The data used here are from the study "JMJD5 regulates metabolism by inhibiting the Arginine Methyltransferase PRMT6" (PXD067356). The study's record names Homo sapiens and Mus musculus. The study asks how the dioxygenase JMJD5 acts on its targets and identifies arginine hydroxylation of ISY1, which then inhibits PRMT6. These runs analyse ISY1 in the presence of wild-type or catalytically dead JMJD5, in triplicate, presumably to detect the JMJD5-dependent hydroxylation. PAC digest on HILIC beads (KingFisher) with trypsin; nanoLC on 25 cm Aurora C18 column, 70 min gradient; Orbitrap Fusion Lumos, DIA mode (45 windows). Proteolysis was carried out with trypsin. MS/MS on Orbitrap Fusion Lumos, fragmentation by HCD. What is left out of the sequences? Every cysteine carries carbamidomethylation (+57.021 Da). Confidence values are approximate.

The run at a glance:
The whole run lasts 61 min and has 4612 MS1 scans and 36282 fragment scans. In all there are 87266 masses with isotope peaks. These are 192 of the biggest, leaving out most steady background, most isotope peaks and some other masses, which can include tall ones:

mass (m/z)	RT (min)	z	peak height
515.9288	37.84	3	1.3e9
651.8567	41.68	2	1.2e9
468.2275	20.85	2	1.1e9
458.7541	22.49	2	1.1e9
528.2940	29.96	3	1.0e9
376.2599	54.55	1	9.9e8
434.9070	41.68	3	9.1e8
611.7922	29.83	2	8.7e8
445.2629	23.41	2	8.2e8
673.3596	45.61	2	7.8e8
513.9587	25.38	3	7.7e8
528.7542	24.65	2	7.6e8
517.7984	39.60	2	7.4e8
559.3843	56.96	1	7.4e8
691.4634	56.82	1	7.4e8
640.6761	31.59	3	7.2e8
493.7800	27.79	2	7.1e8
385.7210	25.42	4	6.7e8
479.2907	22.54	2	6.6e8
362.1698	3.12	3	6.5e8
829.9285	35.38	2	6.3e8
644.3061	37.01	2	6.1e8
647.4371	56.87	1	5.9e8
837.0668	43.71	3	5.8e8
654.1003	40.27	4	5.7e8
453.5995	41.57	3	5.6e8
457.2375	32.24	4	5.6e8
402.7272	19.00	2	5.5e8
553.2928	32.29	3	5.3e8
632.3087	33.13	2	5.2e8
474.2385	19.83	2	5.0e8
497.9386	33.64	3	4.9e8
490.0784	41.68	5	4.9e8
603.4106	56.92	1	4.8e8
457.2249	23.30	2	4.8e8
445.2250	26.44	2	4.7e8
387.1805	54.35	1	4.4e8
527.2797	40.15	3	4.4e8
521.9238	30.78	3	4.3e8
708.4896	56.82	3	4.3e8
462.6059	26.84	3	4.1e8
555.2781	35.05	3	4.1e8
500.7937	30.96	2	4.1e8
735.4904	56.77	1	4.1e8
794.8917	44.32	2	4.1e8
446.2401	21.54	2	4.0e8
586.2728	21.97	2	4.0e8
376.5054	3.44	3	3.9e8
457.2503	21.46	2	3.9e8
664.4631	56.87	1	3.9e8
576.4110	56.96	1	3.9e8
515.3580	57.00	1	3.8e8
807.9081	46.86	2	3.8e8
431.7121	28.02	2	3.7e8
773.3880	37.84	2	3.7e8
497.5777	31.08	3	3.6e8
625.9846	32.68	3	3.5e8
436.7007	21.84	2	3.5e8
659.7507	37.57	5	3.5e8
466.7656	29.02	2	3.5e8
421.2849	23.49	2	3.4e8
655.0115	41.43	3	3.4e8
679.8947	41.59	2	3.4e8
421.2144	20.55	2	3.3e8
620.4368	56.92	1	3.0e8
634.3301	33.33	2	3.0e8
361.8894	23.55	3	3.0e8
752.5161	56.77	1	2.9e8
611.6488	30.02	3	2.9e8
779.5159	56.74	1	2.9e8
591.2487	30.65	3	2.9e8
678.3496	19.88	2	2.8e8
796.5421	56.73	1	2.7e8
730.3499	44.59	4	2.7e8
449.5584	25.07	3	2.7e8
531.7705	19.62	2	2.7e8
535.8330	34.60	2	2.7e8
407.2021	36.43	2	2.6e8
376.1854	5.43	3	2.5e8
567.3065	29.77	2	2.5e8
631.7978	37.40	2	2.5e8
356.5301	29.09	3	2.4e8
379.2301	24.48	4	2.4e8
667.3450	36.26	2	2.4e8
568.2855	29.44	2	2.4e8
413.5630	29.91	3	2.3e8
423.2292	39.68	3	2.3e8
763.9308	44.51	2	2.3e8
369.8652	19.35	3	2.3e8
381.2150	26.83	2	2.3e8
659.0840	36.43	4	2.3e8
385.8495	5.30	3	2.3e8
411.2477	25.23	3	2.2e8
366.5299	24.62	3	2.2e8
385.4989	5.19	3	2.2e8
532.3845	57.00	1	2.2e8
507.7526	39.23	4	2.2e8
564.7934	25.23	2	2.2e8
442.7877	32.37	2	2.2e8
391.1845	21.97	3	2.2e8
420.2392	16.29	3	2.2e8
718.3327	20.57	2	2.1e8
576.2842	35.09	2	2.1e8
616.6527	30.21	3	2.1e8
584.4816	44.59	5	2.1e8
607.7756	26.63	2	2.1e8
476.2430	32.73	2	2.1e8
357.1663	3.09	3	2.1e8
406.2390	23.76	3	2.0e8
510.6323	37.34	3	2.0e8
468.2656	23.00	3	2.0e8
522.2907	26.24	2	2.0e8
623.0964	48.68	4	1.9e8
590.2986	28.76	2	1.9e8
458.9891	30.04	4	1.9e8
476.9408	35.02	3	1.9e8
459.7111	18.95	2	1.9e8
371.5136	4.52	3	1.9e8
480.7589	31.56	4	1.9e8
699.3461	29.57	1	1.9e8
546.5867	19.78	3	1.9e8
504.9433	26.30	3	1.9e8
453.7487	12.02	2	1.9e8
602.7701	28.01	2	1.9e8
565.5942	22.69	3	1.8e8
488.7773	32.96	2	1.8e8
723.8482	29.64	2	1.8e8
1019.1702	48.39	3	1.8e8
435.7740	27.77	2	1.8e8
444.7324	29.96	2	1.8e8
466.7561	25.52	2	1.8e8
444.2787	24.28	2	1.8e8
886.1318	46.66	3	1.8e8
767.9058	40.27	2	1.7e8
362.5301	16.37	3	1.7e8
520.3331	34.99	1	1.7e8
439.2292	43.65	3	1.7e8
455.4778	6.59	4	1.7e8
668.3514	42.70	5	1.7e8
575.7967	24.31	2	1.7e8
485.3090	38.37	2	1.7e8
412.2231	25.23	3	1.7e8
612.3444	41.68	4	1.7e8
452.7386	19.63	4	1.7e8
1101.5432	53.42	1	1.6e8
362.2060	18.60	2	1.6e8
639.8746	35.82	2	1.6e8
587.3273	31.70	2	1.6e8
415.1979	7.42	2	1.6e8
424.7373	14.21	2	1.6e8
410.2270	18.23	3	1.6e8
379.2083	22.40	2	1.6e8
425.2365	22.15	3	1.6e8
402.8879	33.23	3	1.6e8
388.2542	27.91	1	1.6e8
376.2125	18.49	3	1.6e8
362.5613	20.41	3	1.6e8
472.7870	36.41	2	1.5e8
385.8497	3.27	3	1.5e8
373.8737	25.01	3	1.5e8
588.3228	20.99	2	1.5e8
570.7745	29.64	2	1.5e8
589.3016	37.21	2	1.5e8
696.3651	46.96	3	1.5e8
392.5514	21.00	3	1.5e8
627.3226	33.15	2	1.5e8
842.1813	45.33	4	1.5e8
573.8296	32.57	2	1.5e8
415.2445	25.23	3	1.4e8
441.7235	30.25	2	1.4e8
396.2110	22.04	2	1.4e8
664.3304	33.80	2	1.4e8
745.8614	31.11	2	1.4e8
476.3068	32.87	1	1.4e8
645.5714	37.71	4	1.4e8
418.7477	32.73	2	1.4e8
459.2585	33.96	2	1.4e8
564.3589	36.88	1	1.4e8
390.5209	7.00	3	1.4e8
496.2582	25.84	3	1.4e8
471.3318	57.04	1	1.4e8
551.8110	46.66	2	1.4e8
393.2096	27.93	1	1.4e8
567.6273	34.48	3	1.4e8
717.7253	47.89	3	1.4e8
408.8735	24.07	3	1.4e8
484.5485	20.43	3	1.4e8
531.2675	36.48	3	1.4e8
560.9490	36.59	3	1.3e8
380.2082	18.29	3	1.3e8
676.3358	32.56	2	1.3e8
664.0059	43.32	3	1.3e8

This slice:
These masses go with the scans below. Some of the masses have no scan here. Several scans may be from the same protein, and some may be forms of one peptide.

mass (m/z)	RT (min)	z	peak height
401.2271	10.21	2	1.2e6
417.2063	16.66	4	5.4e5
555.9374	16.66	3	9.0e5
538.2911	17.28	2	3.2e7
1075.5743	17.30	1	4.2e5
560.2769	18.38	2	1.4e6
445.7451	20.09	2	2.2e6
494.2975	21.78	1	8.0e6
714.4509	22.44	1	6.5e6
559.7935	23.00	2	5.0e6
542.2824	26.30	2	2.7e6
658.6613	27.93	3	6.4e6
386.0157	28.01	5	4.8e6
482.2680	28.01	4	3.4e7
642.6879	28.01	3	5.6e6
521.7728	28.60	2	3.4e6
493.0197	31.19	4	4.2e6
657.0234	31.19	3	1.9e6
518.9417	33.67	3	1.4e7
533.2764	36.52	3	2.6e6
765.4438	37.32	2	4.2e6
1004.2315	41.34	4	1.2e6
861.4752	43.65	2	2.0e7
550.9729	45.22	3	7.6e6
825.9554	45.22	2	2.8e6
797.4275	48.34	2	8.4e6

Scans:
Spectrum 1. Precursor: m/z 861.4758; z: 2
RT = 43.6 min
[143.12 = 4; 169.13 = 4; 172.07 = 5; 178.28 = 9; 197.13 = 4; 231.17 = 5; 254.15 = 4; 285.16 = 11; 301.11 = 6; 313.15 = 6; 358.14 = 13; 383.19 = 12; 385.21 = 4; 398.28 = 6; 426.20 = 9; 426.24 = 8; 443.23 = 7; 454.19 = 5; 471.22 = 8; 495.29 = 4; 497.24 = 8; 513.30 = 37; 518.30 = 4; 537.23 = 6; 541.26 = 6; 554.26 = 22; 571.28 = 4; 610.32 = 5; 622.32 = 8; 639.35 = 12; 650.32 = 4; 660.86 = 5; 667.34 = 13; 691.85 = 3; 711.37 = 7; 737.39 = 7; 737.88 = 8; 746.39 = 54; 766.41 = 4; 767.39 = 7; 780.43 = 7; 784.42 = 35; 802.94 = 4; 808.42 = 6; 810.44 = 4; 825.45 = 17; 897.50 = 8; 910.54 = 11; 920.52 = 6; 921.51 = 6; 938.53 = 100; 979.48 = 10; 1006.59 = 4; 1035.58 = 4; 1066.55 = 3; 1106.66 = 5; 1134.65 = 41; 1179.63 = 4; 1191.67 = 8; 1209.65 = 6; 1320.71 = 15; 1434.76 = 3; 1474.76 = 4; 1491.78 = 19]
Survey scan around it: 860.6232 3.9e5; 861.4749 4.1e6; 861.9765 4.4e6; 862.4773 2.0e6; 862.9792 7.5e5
Peptide candidates:
1. KVGLDPSQLPVGENGIV - almost certain, 99%
Source protein: Methylthioribulose-1-phosphate dehydratase (APIP, Q96GX9)
Explained peaks: 938.53 -> b(9) | 746.39 -> b(15) 2+ | 1134.65 -> b(11) | 513.30 -> b(5) | 784.42 -> y(8) | 554.26 -> internal PVGENG | 1491.78 -> b(15) | 825.45 -> b(8) | 1320.71 -> b(13) | 358.14 -> internal GENG | 383.19 -> internal GLDP | 910.54 -> a(9) | 285.16 -> internal NGI | 1191.67 -> b(12) | 497.24 -> internal PVGEN | 897.50 -> y(9) | 426.24 -> internal PSQL | 737.88 -> b(15)-NH3 2+ | 767.39 -> y(8)-NH3 | 737.39 -> b(15)-H2O 2+ | 398.28 -> b(4) | 313.15 -> internal PSQ | 1209.65 -> y(12) | 808.42 -> b(8)-NH3 | 920.52 -> b(9)-H2O | 921.51 -> b(9)-NH3 | 301.11 -> internal GEN | 1106.66 -> a(11) | 660.86 -> b(13) 2+ | 172.07 -> internal NG | 231.17 -> y(2) | 802.94 -> b(16) 2+ | 1035.58 -> b(10) | 169.13 -> internal PV-CO | 254.15 -> internal PVG | 766.41 -> y(8)-H2O | 518.30 -> b(10) 2+ | 197.13 -> internal PV | 1474.76 -> b(15)-NH3 | 495.29 -> b(5)-H2O | 385.21 -> y(4)-NH3 | 1434.76 -> b(14)

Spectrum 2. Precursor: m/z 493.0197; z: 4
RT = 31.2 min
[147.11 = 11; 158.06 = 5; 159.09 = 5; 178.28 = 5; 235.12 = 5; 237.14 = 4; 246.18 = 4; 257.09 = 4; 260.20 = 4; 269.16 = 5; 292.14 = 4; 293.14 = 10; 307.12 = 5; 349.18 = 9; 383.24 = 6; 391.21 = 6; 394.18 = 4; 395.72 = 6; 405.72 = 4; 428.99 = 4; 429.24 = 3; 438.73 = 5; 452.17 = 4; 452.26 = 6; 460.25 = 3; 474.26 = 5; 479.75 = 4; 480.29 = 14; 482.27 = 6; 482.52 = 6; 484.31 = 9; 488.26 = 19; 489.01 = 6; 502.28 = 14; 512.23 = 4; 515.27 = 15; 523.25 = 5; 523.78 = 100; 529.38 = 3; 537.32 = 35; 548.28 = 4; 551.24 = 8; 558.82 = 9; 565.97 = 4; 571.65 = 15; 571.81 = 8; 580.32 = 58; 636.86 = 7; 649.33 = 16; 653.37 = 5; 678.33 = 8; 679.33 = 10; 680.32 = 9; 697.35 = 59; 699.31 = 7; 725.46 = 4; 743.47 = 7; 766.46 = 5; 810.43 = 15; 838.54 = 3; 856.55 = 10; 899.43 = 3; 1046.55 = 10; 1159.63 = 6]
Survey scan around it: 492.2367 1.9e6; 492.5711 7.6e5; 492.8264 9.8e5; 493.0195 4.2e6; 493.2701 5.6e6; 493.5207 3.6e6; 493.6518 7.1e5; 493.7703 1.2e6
Peptide candidates:
1. [+43.0058]-NVHQRPTVALLCGPHVK - highly likely, 85%
Source protein: Enhancer of mRNA-decapping protein 3 (EDC3, Q96F86)
Explained peaks: 523.78 -> b(9) 2+ | 697.35 -> y(6) | 580.32 -> b(10) 2+ | 537.32 -> y(5) | 488.26 -> b(8) 2+ | 515.27 -> b(9)-NH3 2+ | 810.43 -> y(7) | 571.65 -> y(15) 3+ | 480.29 -> y(4) | 147.11 -> y(1) | 1046.55 -> b(9) | 680.32 -> y(6)-NH3 | 349.18 -> y(6) 2+ | 571.81 -> b(10)-NH3 2+ | 636.86 -> b(11) 2+ | 383.24 -> y(3) | 1159.63 -> b(10) | 391.21 -> internal GPHV | 438.73 -> b(7) 2+ | 158.06 -> b(1) | 235.12 -> internal PH | 269.16 -> y(5) 2+ | 246.18 -> y(2) | 452.17 -> internal CGPH | 237.14 -> internal VH | 405.72 -> y(7) 2+ | 394.18 -> b(3) | 292.14 -> internal GPH | 428.99 -> y(15) 4+ | 479.75 -> b(8)-NH3 2+ | 429.24 -> y(15) 4+ isotope

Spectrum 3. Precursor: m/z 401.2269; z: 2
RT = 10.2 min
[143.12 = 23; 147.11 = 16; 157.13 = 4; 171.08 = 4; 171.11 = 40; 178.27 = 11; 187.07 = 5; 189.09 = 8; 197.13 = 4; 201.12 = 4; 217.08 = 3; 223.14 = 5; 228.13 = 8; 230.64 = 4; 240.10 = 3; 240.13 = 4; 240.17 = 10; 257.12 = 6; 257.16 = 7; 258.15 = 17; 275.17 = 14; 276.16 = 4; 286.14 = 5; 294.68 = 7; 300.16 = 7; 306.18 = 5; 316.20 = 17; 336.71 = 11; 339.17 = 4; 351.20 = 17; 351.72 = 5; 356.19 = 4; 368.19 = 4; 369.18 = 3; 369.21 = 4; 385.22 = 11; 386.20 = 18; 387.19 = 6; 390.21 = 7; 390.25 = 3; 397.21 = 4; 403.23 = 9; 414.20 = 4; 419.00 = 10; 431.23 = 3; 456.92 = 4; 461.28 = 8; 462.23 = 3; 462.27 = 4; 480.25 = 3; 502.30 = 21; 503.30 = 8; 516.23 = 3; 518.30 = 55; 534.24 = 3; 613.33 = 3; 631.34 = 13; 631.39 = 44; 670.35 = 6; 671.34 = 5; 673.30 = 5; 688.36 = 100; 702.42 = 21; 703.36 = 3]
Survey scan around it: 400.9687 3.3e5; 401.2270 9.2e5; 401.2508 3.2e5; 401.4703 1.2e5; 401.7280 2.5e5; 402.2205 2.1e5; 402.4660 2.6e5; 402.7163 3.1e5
Peptide candidates:
1. LGEVQQK - almost certain, 99%
Source protein: mRNA-capping enzyme (RNGTT, O60942)
Explained peaks: 688.36 -> y(6) | 171.11 -> b(2) | 143.12 -> a(2) | 502.30 -> y(4) | 386.20 -> y(3)-NH3 | 258.15 -> y(2)-NH3 | 147.11 -> y(1) | 275.17 -> y(2) | 631.34 -> y(5) | 385.22 -> y(3)-H2O | 403.23 -> y(3) | 228.13 -> internal VQ | 300.16 -> b(3) | 257.16 -> y(2)-H2O | 670.35 -> y(6)-H2O | 257.12 -> internal QQ | 671.34 -> y(6)-NH3 | 187.07 -> internal GE | 286.14 -> internal GEV | 414.20 -> internal GEVQ | 356.19 -> internal VQQ | 613.33 -> y(5)-H2O
Apparently also in the isolation window: VALGASRK, 2+, precursor 401.25. Ions: 390.25 -> y(3) | 461.28 -> y(4) | 518.30 -> y(5) | 631.39 -> y(6) | 702.42 -> y(7)

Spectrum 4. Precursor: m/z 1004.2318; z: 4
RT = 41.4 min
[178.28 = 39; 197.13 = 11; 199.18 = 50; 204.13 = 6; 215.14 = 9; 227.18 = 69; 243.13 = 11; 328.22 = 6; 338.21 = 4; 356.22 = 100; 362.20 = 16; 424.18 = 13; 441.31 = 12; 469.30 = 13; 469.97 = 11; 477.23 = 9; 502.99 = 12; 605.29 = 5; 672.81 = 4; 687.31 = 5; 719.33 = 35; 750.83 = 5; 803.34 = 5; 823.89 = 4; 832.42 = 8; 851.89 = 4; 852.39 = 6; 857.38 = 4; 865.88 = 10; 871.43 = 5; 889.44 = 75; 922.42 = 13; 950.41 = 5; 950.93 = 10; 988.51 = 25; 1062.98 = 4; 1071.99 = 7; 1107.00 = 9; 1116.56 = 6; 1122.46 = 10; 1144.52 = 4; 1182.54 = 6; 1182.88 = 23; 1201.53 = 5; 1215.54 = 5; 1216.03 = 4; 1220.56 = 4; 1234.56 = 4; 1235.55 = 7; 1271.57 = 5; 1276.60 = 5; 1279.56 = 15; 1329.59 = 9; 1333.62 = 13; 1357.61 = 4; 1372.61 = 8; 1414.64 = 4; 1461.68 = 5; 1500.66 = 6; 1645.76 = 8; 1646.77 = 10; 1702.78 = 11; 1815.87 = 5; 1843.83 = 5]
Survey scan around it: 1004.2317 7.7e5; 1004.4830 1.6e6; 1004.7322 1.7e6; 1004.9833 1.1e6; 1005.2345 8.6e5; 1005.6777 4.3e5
Peptide candidates:
1. ILEIPGPGDNQHFGDLHQTELGPSGAGCQVGINQN[+0.9840]GTGK - highly likely, 90%
Source protein: Enhancer of mRNA-decapping protein 3 (EDC3, Q96F86)
Explained peaks: 356.22 -> b(3) | 889.44 -> y(9) | 227.18 -> b(2) | 199.18 -> a(2) | 719.33 -> y(7) | 988.51 -> y(10) | 1182.88 -> y(35) 3+ isotope | 362.20 -> y(4) | 469.30 -> b(4) | 424.18 -> internal PGPGD | 1333.62 -> y(13) | 441.31 -> a(4) | 243.13 -> internal LE | 1702.78 -> y(18) | 1646.77 -> y(17) isotope | 215.14 -> internal LE-CO | 477.23 -> y(5) | 832.42 -> y(8) | 1645.76 -> y(17) | 204.13 -> y(2) | 328.22 -> a(3) | 1116.56 -> y(11) | 1182.54 -> y(35) 3+ | 852.39 -> y(18) 2+ isotope | 1461.68 -> y(15) | 605.29 -> y(6) | 1815.87 -> y(19) | 871.43 -> y(9)-H2O | 1276.60 -> y(12) | 338.21 -> b(3)-H2O | 851.89 -> y(18) 2+

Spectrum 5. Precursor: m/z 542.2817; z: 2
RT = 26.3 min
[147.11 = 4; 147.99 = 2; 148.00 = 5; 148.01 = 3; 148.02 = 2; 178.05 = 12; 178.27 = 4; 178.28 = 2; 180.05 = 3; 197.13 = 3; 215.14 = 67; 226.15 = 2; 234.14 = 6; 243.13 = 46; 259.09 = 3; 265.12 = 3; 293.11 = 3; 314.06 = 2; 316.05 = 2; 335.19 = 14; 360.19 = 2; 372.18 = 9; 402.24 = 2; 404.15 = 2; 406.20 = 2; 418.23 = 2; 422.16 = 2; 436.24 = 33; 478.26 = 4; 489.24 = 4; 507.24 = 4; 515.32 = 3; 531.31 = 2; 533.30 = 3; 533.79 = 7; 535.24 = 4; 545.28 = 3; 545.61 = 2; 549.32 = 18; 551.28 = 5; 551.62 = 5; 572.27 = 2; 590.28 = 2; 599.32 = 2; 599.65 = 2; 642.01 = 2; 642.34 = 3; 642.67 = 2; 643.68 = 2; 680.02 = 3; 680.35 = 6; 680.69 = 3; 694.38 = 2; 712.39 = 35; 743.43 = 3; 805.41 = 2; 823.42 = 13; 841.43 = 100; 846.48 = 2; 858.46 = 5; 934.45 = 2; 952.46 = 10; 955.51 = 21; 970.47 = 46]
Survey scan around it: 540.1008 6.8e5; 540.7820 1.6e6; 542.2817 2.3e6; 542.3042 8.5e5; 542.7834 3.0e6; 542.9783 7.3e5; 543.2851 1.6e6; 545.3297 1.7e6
Peptide candidates:
1. LEEYITTSK - almost certain, 99%
Source protein: Structural maintenance of chromosomes protein 1A (SMC1A, Q14683)
Explained peaks: 841.43 -> y(7) | 215.14 -> a(2) | 970.47 -> y(8) | 243.13 -> b(2) | 712.39 -> y(6) | 436.24 -> y(4) | 549.32 -> y(5) | 335.19 -> y(3) | 823.42 -> y(7)-H2O | 952.46 -> y(8)-H2O | 372.18 -> b(3) | 234.14 -> y(2) | 147.11 -> y(1) | 535.24 -> b(4) | 507.24 -> a(4) | 259.09 -> internal EE | 293.11 -> internal EY | 265.12 -> internal EY-CO | 418.23 -> y(4)-H2O | 406.20 -> internal EYI | 404.15 -> internal EEY-H2O | 422.16 -> internal EEY | 694.38 -> y(6)-H2O | 531.31 -> y(5)-H2O
Apparently also in the isolation window: KPDIDITGPK, 2+, precursor 542.31. Ions: 226.15 -> b(2) | 402.24 -> y(4) | 515.32 -> y(5) | 743.43 -> y(7) | 858.46 -> y(8) | 955.51 -> y(9)

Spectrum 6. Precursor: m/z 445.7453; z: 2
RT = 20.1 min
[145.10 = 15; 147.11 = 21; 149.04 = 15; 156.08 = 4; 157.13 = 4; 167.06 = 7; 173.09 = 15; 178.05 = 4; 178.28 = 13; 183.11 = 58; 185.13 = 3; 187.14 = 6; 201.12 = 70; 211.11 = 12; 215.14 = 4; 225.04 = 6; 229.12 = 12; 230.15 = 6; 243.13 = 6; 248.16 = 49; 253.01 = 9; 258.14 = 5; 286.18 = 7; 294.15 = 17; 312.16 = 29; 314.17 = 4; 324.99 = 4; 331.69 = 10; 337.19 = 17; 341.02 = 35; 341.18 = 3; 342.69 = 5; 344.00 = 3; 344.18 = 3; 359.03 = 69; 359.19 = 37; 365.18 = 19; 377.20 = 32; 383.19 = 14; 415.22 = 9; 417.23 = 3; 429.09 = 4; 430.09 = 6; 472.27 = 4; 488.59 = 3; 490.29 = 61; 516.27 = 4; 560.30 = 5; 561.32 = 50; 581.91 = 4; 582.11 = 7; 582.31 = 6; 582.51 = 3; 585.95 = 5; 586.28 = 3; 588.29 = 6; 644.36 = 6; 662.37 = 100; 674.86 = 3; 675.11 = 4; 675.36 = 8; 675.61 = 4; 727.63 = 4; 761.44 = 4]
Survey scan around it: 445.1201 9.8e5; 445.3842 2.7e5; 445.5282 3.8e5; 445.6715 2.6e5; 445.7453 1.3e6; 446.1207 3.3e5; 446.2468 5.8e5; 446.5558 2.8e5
Peptide candidates:
1. EVTAIETK - almost certain, 99%
Source protein: Structural maintenance of chromosomes protein 1A (SMC1A, Q14683)
Explained peaks: 662.37 -> y(6) | 201.12 -> a(2) | 490.29 -> y(4) | 561.32 -> y(5) | 248.16 -> y(2) | 359.19 -> y(3)-H2O | 377.20 -> y(3) | 312.16 -> b(3)-H2O | 147.11 -> y(1) | 173.09 -> internal TA | 145.10 -> internal TA-CO | 383.19 -> b(4)-H2O | 211.11 -> b(2)-H2O | 229.12 -> b(2) | 331.69 -> y(6) 2+ | 415.22 -> internal TAIE | 286.18 -> internal TAI | 644.36 -> y(6)-H2O | 230.15 -> y(2)-H2O | 243.13 -> internal IE | 761.44 -> y(7) | 157.13 -> internal AI-CO | 215.14 -> internal IE-CO | 472.27 -> y(4)-H2O | 314.17 -> internal AIE | 344.18 -> internal IET | 185.13 -> internal AI

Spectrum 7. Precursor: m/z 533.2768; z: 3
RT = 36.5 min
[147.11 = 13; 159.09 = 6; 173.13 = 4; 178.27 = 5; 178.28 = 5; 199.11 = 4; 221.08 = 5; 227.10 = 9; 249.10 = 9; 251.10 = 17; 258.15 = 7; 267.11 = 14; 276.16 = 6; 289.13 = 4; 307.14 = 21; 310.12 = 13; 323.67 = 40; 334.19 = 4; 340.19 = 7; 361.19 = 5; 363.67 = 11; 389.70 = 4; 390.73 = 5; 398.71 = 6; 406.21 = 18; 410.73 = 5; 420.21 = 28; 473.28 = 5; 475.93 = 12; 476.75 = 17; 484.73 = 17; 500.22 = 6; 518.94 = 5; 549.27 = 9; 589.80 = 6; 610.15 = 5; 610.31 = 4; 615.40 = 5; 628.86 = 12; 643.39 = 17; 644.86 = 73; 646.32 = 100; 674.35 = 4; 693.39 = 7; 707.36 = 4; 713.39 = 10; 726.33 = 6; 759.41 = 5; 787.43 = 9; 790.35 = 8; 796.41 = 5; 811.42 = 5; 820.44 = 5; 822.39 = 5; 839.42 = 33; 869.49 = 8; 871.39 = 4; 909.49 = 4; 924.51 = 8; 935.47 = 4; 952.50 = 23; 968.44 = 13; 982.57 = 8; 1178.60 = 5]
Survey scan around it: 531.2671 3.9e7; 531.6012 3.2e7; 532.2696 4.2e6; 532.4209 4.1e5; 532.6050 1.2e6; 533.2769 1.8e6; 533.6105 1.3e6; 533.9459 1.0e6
Peptide candidates:
1. [+43.0058]-EHPRYLIPELCK - highly likely, 85%
Source protein: Methylthioribulose-1-phosphate dehydratase (APIP, Q96GX9)
Explained peaks: 646.32 -> y(5) | 644.86 -> y(10) 2+ | 323.67 -> y(5) 2+ | 839.42 -> b(6) | 420.21 -> b(6) 2+ | 952.50 -> b(7) | 307.14 -> y(2) | 643.39 -> internal PRYLI | 476.75 -> b(7) 2+ | 310.12 -> b(2) | 147.11 -> y(1) | 475.93 -> y(11) 3+ | 363.67 -> b(5) 2+ | 713.39 -> y(11) 2+ | 227.10 -> internal PE | 549.27 -> y(4) | 924.51 -> a(7) | 340.19 -> internal IPE | 726.33 -> b(5) | 500.22 -> internal PELC | 589.80 -> b(9) 2+ | 759.41 -> y(6) | 811.42 -> a(6) | 822.39 -> b(6)-NH3 | 1178.60 -> b(9) | 935.47 -> b(7)-NH3 | 199.11 -> internal PE-CO | 289.13 -> y(2)-H2O

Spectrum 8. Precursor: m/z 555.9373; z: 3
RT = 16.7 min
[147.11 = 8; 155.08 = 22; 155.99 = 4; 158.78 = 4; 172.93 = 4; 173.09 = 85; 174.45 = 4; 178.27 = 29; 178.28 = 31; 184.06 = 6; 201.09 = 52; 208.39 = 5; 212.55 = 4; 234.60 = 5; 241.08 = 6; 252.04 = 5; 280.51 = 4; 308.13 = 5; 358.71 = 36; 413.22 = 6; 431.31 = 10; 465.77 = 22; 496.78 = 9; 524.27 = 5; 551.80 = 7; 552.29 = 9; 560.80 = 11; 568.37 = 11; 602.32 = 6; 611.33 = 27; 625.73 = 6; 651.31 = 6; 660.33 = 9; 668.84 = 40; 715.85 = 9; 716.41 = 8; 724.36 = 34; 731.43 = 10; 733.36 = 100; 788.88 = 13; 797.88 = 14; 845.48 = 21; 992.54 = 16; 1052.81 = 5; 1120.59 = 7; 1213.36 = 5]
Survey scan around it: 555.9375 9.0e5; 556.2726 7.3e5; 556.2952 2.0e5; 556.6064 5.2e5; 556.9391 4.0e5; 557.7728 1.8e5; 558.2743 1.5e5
Peptide candidates:
1. AEEDTQFNYHRKK - almost certain, 99%
Source protein: Structural maintenance of chromosomes protein 1A (SMC1A, Q14683)
Explained peaks: 733.36 -> y(11) 2+ | 173.09 -> a(2) | 201.09 -> b(2) | 668.84 -> y(10) 2+ | 724.36 -> y(11)-H2O 2+ | 611.33 -> y(9) 2+ | 845.48 -> y(6) | 992.54 -> y(7) | 797.88 -> y(12) 2+ | 788.88 -> y(12)-H2O 2+ | 568.37 -> y(4) | 560.80 -> y(8) 2+ | 431.31 -> y(3) | 731.43 -> y(5) | 496.78 -> y(7) 2+ | 552.29 -> y(8)-NH3 2+ | 660.33 -> y(10)-NH3 2+ | 147.11 -> y(1) | 1120.59 -> y(8) | 602.32 -> y(9)-H2O 2+

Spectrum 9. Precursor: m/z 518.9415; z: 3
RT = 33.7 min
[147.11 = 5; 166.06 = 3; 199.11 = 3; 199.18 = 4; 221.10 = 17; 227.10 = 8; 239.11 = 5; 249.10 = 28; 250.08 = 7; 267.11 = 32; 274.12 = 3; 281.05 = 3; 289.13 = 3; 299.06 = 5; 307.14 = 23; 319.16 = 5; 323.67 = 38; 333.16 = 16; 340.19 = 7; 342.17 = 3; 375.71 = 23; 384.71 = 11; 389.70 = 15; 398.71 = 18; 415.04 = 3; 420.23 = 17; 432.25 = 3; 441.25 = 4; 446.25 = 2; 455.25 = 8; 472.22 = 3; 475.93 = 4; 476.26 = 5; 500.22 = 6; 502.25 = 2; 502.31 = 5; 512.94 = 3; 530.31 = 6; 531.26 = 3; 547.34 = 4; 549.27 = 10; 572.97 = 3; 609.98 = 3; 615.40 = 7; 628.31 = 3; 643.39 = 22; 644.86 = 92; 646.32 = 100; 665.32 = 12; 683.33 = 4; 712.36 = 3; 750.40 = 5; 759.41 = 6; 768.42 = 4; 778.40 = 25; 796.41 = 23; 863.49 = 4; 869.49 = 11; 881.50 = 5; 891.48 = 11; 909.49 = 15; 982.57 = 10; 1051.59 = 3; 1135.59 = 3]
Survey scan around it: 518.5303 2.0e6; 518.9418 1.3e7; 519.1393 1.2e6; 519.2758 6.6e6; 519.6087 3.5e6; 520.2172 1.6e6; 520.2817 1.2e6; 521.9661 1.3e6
Against scan 7, the neutral mass is about 43.01 Da lighter. Shared peaks include that scan's y(1), y(2), y(4), y(5), y(5) 2+, y(6), y(10) 2+ and y(11) 3+. Moved by the same mass, divided by the ion's charge: that scan's b(2) to 267.11, b(5) to 683.33, b(5) 2+ to 342.17, b(6) to 796.41, b(6) 2+ to 398.71.
Peptide candidates:
1. EHPRYLIPELCK - almost certain, 99%
Source protein: Methylthioribulose-1-phosphate dehydratase (APIP, Q96GX9)
Explained peaks: 646.32 -> y(5) | 644.86 -> y(10) 2+ | 323.67 -> y(5) 2+ | 267.11 -> b(2) | 249.10 -> b(2)-H2O | 778.40 -> b(6)-H2O | 307.14 -> y(2) | 796.41 -> b(6) | 643.39 -> internal PRYLI | 398.71 -> b(6) 2+ | 420.23 -> y(3) | 333.16 -> b(5)-H2O 2+ | 909.49 -> b(7) | 389.70 -> b(6)-H2O 2+ | 665.32 -> b(5)-H2O | 891.48 -> b(7)-H2O | 549.27 -> y(4) | 455.25 -> b(7) 2+ | 227.10 -> internal PE | 340.19 -> internal IPE | 500.22 -> internal PELC | 530.31 -> internal PRYL | 759.41 -> y(6) | 147.11 -> y(1) | 881.50 -> a(7) | 239.11 -> a(2) | 476.26 -> y(11) 3+ isotope | 683.33 -> b(5) | 475.93 -> y(11) 3+ | 768.42 -> a(6) | 512.94 -> precursor-H2O 3+ | 628.31 -> y(5)-H2O | 289.13 -> y(2)-H2O | 199.11 -> internal PE-CO | 274.12 -> internal LC | 342.17 -> b(5) 2+ | 531.26 -> y(4)-H2O | 1135.59 -> b(9) | 502.25 -> b(4)-H2O | 446.25 -> b(7)-H2O 2+

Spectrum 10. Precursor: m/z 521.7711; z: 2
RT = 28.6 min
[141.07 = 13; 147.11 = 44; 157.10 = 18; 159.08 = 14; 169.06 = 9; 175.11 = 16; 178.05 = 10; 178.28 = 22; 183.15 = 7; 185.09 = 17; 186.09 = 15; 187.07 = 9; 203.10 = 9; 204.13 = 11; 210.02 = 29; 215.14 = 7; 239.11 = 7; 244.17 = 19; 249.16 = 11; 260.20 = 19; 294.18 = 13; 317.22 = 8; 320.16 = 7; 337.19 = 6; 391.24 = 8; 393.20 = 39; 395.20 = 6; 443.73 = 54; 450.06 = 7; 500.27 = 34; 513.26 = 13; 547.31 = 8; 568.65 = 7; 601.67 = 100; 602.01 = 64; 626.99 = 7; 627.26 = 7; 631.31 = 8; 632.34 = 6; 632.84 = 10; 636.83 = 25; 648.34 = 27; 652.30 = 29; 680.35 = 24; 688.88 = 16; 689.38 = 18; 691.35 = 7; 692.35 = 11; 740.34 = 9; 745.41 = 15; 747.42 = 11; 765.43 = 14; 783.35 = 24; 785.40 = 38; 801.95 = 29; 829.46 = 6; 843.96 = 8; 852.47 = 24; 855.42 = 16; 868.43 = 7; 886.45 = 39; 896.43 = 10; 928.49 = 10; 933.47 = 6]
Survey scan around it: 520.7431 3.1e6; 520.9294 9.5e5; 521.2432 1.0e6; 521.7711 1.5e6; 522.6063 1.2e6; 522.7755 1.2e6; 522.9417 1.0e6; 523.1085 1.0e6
Peptide candidates:
1. [+43.0058]-ITHQEMIK - more likely than not, 80%
Source protein: Methylthioribulose-1-phosphate dehydratase (APIP, Q96GX9), if the peptide is right
Explained peaks: 443.73 -> y(7) 2+ | 147.11 -> y(1) | 393.20 -> y(6) 2+ | 886.45 -> y(7) | 785.40 -> y(6) | 652.30 -> b(5) | 648.34 -> y(5) | 783.35 -> b(6) | 260.20 -> y(2) | 157.10 -> b(1) | 513.26 -> precursor-NH3 2+ | 896.43 -> b(7) | 391.24 -> y(3) | 631.31 -> y(5)-NH3 | 868.43 -> y(7)-H2O | 395.20 -> b(3)

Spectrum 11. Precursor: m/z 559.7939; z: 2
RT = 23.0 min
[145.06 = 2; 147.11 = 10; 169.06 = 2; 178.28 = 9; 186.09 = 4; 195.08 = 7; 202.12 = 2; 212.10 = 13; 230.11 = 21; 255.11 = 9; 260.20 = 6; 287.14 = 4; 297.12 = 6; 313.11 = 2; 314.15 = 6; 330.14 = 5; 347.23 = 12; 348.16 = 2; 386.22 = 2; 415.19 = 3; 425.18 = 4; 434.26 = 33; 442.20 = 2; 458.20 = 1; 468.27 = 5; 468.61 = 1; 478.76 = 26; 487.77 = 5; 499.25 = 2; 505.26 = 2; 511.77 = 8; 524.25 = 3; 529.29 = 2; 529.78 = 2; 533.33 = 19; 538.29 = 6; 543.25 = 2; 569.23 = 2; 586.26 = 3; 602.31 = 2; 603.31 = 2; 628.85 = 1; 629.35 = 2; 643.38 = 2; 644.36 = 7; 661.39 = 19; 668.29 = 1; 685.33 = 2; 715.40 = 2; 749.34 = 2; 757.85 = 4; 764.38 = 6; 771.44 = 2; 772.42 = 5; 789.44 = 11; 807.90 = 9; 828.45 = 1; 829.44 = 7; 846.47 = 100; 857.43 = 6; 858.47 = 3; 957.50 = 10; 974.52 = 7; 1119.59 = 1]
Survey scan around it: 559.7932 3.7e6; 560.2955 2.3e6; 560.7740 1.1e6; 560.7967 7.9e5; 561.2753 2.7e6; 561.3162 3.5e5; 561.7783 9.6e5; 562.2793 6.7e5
Peptide candidates:
1. [+43.0058]-TQGQQVSSLK - more likely than not, 80%
Source protein: Enhancer of mRNA-decapping protein 3 (EDC3, Q96F86), if the peptide is right
Explained peaks: 846.47 -> y(8) | 434.26 -> y(4) | 478.76 -> y(9)-H2O 2+ | 661.39 -> y(6) | 533.33 -> y(5) | 347.23 -> y(3) | 789.44 -> y(7) | 147.11 -> y(1) | 957.50 -> y(9)-NH3 | 255.11 -> b(2)-H2O | 974.52 -> y(9) | 644.36 -> y(6)-NH3 | 829.44 -> y(8)-NH3 | 260.20 -> y(2) | 314.15 -> internal QGQ | 487.77 -> y(9) 2+ | 772.42 -> y(7)-NH3 | 330.14 -> b(3) | 186.09 -> internal QG | 586.26 -> b(5) | 685.33 -> b(6) | 313.11 -> b(3)-NH3 | 145.06 -> b(1) | 643.38 -> y(6)-H2O | 442.20 -> internal QGQQ | 569.23 -> b(5)-NH3 | 386.22 -> y(7)-H2O 2+ | 771.44 -> y(7)-H2O | 828.45 -> y(8)-H2O | 668.29 -> b(6)-NH3 | 458.20 -> b(4)

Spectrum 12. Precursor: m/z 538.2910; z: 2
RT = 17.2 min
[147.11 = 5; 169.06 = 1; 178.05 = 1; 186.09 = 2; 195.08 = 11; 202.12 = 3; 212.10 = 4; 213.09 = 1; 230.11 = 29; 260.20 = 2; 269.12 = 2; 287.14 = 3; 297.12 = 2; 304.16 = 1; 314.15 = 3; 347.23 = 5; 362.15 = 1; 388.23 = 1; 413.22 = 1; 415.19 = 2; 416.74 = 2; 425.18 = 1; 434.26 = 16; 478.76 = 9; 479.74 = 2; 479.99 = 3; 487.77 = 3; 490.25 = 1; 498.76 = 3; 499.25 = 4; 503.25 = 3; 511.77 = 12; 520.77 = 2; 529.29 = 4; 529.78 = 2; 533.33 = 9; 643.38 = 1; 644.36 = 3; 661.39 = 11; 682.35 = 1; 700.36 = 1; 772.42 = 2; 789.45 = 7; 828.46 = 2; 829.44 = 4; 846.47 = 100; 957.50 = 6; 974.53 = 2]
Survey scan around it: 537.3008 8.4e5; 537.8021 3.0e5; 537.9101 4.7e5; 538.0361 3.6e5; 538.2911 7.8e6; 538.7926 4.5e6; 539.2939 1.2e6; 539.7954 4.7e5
Peptide candidates:
1. TQGQQVSSLK - almost certain, 99%
Source protein: Enhancer of mRNA-decapping protein 3 (EDC3, Q96F86)
Explained peaks: 846.47 -> y(8) | 230.11 -> b(2) | 434.26 -> y(4) | 661.39 -> y(6) | 533.33 -> y(5) | 478.76 -> y(9)-H2O 2+ | 789.45 -> y(7) | 957.50 -> y(9)-NH3 | 347.23 -> y(3) | 147.11 -> y(1) | 529.29 -> precursor-H2O 2+ | 829.44 -> y(8)-NH3 | 212.10 -> b(2)-H2O | 287.14 -> b(3) | 644.36 -> y(6)-NH3 | 487.77 -> y(9) 2+ | 314.15 -> internal QGQ | 202.12 -> a(2) | 529.78 -> precursor-NH3 2+ | 186.09 -> internal QG | 260.20 -> y(2) | 828.46 -> y(8)-H2O | 772.42 -> y(7)-NH3 | 269.12 -> b(3)-H2O | 974.53 -> y(9) | 415.19 -> b(4) | 413.22 -> internal GQQV | 213.09 -> b(2)-NH3 | 643.38 -> y(6)-H2O

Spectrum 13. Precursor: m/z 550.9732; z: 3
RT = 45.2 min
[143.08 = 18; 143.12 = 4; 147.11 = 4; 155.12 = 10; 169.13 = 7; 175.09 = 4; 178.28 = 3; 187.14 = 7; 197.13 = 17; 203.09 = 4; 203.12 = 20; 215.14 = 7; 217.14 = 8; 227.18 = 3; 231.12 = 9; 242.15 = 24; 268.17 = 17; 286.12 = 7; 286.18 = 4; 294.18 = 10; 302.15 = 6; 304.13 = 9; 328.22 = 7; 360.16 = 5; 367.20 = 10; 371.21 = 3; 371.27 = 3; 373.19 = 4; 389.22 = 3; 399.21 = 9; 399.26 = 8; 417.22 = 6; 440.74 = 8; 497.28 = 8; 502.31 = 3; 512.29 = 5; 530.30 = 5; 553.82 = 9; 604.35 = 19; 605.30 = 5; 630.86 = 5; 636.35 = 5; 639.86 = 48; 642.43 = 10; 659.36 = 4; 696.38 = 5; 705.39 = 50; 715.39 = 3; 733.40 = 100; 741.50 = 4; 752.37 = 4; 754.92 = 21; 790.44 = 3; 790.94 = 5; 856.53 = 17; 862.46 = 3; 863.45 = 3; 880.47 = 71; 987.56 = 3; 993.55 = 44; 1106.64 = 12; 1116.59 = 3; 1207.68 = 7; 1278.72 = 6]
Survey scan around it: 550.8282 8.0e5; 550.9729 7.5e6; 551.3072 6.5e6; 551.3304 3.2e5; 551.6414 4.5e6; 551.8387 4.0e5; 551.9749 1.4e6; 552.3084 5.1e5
Peptide candidates:
1. AAVMATLLFPGREFK - almost certain, 99%
Source protein: Methylthioribulose-1-phosphate dehydratase (APIP, Q96GX9)
Explained peaks: 733.40 -> y(6) | 880.47 -> y(7) | 705.39 -> y(12) 2+ | 639.86 -> y(11) 2+ | 993.55 -> y(8) | 242.15 -> b(3) | 754.92 -> y(13) 2+ | 203.12 -> internal VM-CO | 604.35 -> y(10) 2+ | 143.08 -> b(2) | 197.13 -> internal TL-H2O | 268.17 -> internal ATL-H2O | 1106.64 -> y(9) | 367.20 -> y(6) 2+ | 294.18 -> y(2) | 304.13 -> internal MAT | 553.82 -> y(9) 2+ | 231.12 -> internal VM | 399.26 -> internal ATLL | 497.28 -> y(8) 2+ | 440.74 -> y(7) 2+ | 215.14 -> internal TL | 1207.68 -> y(10) | 328.22 -> internal TLL | 286.12 -> internal MAT-H2O | 187.14 -> internal TL-CO | 417.22 -> internal MATL | 302.15 -> internal AVM | 1278.72 -> y(11) | 636.35 -> y(5) | 696.38 -> y(12)-H2O 2+ | 790.94 -> y(14) 2+ isotope | 630.86 -> y(11)-H2O 2+ | 203.09 -> internal MA | 373.19 -> b(4) | 286.18 -> internal ATL | 175.09 -> internal MA-CO | 147.11 -> y(1) | 862.46 -> y(7)-H2O | 790.44 -> y(14) 2+ | 227.18 -> internal LL | 863.45 -> y(7)-NH3 | 715.39 -> y(6)-H2O

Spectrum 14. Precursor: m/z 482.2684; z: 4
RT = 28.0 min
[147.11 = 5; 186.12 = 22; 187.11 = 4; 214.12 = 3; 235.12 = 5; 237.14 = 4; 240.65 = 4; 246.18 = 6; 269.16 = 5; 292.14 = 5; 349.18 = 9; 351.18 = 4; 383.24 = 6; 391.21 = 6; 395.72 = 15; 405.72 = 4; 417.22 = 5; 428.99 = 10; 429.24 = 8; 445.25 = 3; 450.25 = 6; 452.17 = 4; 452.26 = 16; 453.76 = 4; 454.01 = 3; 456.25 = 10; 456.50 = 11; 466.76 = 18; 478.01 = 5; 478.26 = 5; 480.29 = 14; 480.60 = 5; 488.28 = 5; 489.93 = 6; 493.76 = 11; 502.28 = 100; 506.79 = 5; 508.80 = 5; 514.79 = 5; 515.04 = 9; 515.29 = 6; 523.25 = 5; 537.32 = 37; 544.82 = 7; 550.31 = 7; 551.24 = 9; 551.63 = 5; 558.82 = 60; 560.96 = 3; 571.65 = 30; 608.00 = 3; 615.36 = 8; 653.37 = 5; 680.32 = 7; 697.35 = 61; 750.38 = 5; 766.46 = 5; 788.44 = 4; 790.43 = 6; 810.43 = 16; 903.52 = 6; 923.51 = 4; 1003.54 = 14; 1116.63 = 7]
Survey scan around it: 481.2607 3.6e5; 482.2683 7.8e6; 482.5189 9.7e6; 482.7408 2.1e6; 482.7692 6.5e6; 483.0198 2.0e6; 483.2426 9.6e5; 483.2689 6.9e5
Compared with scan 2, this peptide measures about 43.01 Da lighter. Shared peaks include that scan's y(5), y(5) 2+, y(6), y(6) 2+, y(7), y(7) 2+, y(15) 3+ and y(15) 4+. Shifted by that mass, divided by the ion's charge: that scan's b(3) to 351.18, b(7) 2+ to 417.22, b(8) 2+ to 466.76, b(9) to 1003.54, b(9) 2+ to 502.28.
Peptide candidates:
1. NVHQRPTVALLCGPHVK - almost certain, 99%
Source protein: Enhancer of mRNA-decapping protein 3 (EDC3, Q96F86)
Explained peaks: 502.28 -> b(9) 2+ | 697.35 -> y(6) | 558.82 -> b(10) 2+ | 537.32 -> y(5) | 571.65 -> y(15) 3+ | 186.12 -> a(2) | 466.76 -> b(8) 2+ | 810.43 -> y(7) | 1003.54 -> b(9) | 480.29 -> y(4) | 493.76 -> b(9)-NH3 2+ | 428.99 -> y(15) 4+ | 349.18 -> y(6) 2+ | 429.24 -> y(15) 4+ isotope | 615.36 -> b(11) 2+ | 1116.63 -> b(10) | 680.32 -> y(6)-NH3 | 550.31 -> b(10)-NH3 2+ | 383.24 -> y(3) | 391.21 -> internal GPHV | 246.18 -> y(2) | 235.12 -> internal PH | 147.11 -> y(1) | 292.14 -> internal GPH | 417.22 -> b(7) 2+ | 478.26 -> precursor-NH3 4+ isotope | 478.01 -> precursor-NH3 4+ | 269.16 -> y(5) 2+ | 452.17 -> internal CGPH | 351.18 -> b(3) | 237.14 -> internal VH | 405.72 -> y(7) 2+ | 923.51 -> y(8) | 453.76 -> y(16) 4+ | 788.44 -> y(14) 2+ | 240.65 -> y(4) 2+ | 214.12 -> b(2) | 454.01 -> y(16) 4+ isotope | 560.96 -> b(15) 3+

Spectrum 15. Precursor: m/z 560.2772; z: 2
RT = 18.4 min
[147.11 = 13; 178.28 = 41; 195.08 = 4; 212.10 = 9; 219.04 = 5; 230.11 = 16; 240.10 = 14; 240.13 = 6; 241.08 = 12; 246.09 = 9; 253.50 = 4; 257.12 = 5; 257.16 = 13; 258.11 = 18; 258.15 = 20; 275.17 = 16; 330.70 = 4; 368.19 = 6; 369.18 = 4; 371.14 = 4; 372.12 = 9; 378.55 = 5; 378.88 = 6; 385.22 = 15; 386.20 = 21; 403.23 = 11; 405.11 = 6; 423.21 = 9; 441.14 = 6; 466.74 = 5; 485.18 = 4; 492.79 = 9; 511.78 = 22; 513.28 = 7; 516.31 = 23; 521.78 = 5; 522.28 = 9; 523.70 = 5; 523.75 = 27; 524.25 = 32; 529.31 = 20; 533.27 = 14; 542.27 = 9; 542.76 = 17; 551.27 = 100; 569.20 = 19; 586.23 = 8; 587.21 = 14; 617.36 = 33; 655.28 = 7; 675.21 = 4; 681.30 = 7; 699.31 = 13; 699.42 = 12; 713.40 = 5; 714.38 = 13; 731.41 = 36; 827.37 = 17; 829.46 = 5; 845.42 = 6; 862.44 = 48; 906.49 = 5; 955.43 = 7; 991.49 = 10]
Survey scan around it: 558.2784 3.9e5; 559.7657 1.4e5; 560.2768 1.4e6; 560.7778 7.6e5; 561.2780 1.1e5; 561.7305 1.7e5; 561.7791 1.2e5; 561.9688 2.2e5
Peptide candidates:
1. QEMNTLQQK - almost certain, 99%
Source protein: Structural maintenance of chromosomes protein 1A (SMC1A, Q14683)
Explained peaks: 551.27 -> precursor-H2O 2+ | 862.44 -> y(7) | 731.41 -> y(6) | 617.36 -> y(5) | 516.31 -> y(4) | 386.20 -> y(3)-NH3 | 258.15 -> y(2)-NH3 | 258.11 -> b(2) | 827.37 -> b(7)-H2O | 230.11 -> a(2) | 275.17 -> y(2) | 385.22 -> y(3)-H2O | 587.21 -> b(5)-NH3 | 240.10 -> b(2)-H2O | 699.31 -> b(6)-H2O | 147.11 -> y(1) | 257.16 -> y(2)-H2O | 714.38 -> y(6)-NH3 | 241.08 -> b(2)-NH3 | 403.23 -> y(3) | 991.49 -> y(8) | 423.21 -> y(7)-NH3 2+ | 372.12 -> b(3)-NH3 | 246.09 -> internal MN | 586.23 -> b(5)-H2O | 955.43 -> b(8)-H2O | 845.42 -> y(7)-NH3 | 713.40 -> y(6)-H2O | 257.12 -> internal QQ | 371.14 -> b(3)-H2O | 485.18 -> b(4)-H2O

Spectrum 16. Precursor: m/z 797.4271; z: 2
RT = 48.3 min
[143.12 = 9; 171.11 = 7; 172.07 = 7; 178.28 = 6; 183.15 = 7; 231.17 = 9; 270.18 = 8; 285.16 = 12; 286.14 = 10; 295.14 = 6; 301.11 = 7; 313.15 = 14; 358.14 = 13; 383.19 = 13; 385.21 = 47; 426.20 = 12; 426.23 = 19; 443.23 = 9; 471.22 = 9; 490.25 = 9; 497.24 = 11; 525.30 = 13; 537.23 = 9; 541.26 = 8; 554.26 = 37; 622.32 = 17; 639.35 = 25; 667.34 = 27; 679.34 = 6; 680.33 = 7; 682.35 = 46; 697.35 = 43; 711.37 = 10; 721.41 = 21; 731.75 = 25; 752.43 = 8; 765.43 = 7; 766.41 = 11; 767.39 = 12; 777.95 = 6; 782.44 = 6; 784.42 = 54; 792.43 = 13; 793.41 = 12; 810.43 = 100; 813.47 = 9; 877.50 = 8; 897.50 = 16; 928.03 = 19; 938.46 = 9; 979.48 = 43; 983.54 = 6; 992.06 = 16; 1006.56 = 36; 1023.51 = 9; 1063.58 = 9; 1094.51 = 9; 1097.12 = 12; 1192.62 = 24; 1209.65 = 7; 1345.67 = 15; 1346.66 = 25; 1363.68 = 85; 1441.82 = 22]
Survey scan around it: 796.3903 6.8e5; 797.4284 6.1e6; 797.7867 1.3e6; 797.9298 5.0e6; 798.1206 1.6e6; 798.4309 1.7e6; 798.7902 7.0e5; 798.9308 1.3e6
Relative to scan 1, this peptide measures about 128.10 Da lighter. Shared peaks include scan 1's y(2), y(8), y(9) and y(12). Moved by the same mass: scan 1's b(4) to 270.18 (b(3) here), b(5) to 385.21 (b(4) here), b(8) to 697.35 (b(7) here), b(9) to 810.43 (b(8) here), b(11) to 1006.56 (b(10) here).
Peptide candidates:
1. VGLDPSQLPVGENGIV - almost certain, 99%
Source protein: Methylthioribulose-1-phosphate dehydratase (APIP, Q96GX9)
Explained peaks: 810.43 -> b(8) | 1363.68 -> b(14) | 784.42 -> y(8) | 385.21 -> b(4) | 697.35 -> b(7) | 554.26 -> internal PVGENG | 1006.56 -> b(10) | 1346.66 -> b(14)-NH3 | 1192.62 -> b(12) | 426.23 -> internal PSQL | 897.50 -> y(9) | 1345.67 -> b(14)-H2O | 313.15 -> internal PSQ | 383.19 -> internal GLDP | 792.43 -> b(8)-H2O | 358.14 -> internal GENG | 285.16 -> internal NGI | 767.39 -> y(8)-NH3 | 793.41 -> b(8)-NH3 | 497.24 -> internal PVGEN | 766.41 -> y(8)-H2O | 286.14 -> internal GLD | 1063.58 -> b(11) | 143.12 -> internal GL-CO | 231.17 -> y(2) | 270.18 -> b(3) | 1209.65 -> y(12) | 680.33 -> b(7)-NH3 | 171.11 -> internal GL | 301.11 -> internal GEN | 172.07 -> internal NG | 295.14 -> internal PSQ-H2O | 782.44 -> a(8) | 679.34 -> b(7)-H2O

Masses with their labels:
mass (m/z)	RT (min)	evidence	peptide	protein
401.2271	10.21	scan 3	LGEVQQK	RNGTT
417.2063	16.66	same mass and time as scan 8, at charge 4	AEEDTQFNYHRKK	SMC1A
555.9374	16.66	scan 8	AEEDTQFNYHRKK	SMC1A
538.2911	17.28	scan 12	TQGQQVSSLK	EDC3
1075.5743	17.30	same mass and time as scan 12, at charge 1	TQGQQVSSLK	EDC3
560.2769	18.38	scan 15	QEMNTLQQK	SMC1A
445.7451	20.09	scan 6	EVTAIETK	SMC1A
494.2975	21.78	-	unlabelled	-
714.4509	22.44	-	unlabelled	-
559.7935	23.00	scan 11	[+43.0058]-TQGQQVSSLK (uncertain)	EDC3, if the peptide is right
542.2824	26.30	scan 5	LEEYITTSK	SMC1A
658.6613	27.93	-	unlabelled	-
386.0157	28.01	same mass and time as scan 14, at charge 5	NVHQRPTVALLCGPHVK	EDC3
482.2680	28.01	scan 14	NVHQRPTVALLCGPHVK	EDC3
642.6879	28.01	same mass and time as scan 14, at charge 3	NVHQRPTVALLCGPHVK	EDC3
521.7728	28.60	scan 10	[+43.0058]-ITHQEMIK (uncertain)	APIP, if the peptide is right
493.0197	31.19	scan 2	[+43.0058]-NVHQRPTVALLCGPHVK	EDC3
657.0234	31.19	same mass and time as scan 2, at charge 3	[+43.0058]-NVHQRPTVALLCGPHVK	EDC3
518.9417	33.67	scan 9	EHPRYLIPELCK	APIP
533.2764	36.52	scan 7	[+43.0058]-EHPRYLIPELCK	APIP
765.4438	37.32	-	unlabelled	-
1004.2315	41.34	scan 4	ILEIPGPGDNQHFGDLHQTELGPSGAGCQVGINQN[+0.9840]GTGK	EDC3
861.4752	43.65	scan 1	KVGLDPSQLPVGENGIV	APIP
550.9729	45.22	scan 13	AAVMATLLFPGREFK	APIP
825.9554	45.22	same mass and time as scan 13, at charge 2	AAVMATLLFPGREFK	APIP
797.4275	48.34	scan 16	VGLDPSQLPVGENGIV	APIP

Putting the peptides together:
- Scans 1, 7, 9, 13 and 16: 4 peptides of Methylthioribulose-1-phosphate dehydratase (APIP, Q96GX9). These scans cover residues 22-33, 120-134 and 226-242 of its 242 residues. Scan 10 may belong here too.
- Scans 2, 4, 12 and 14: 3 peptides of Enhancer of mRNA-decapping protein 3 (EDC3, Q96F86). These scans cover residues 64-102, 330-346 and 388-397 of its 508 residues. Scan 11 may belong here too.
- Scans 5, 6, 8 and 15: 4 peptides of Structural maintenance of chromosomes protein 1A (SMC1A, Q14683). These scans cover residues 178-190, 438-446, 911-918 and 1001-1009 of its 1233 residues.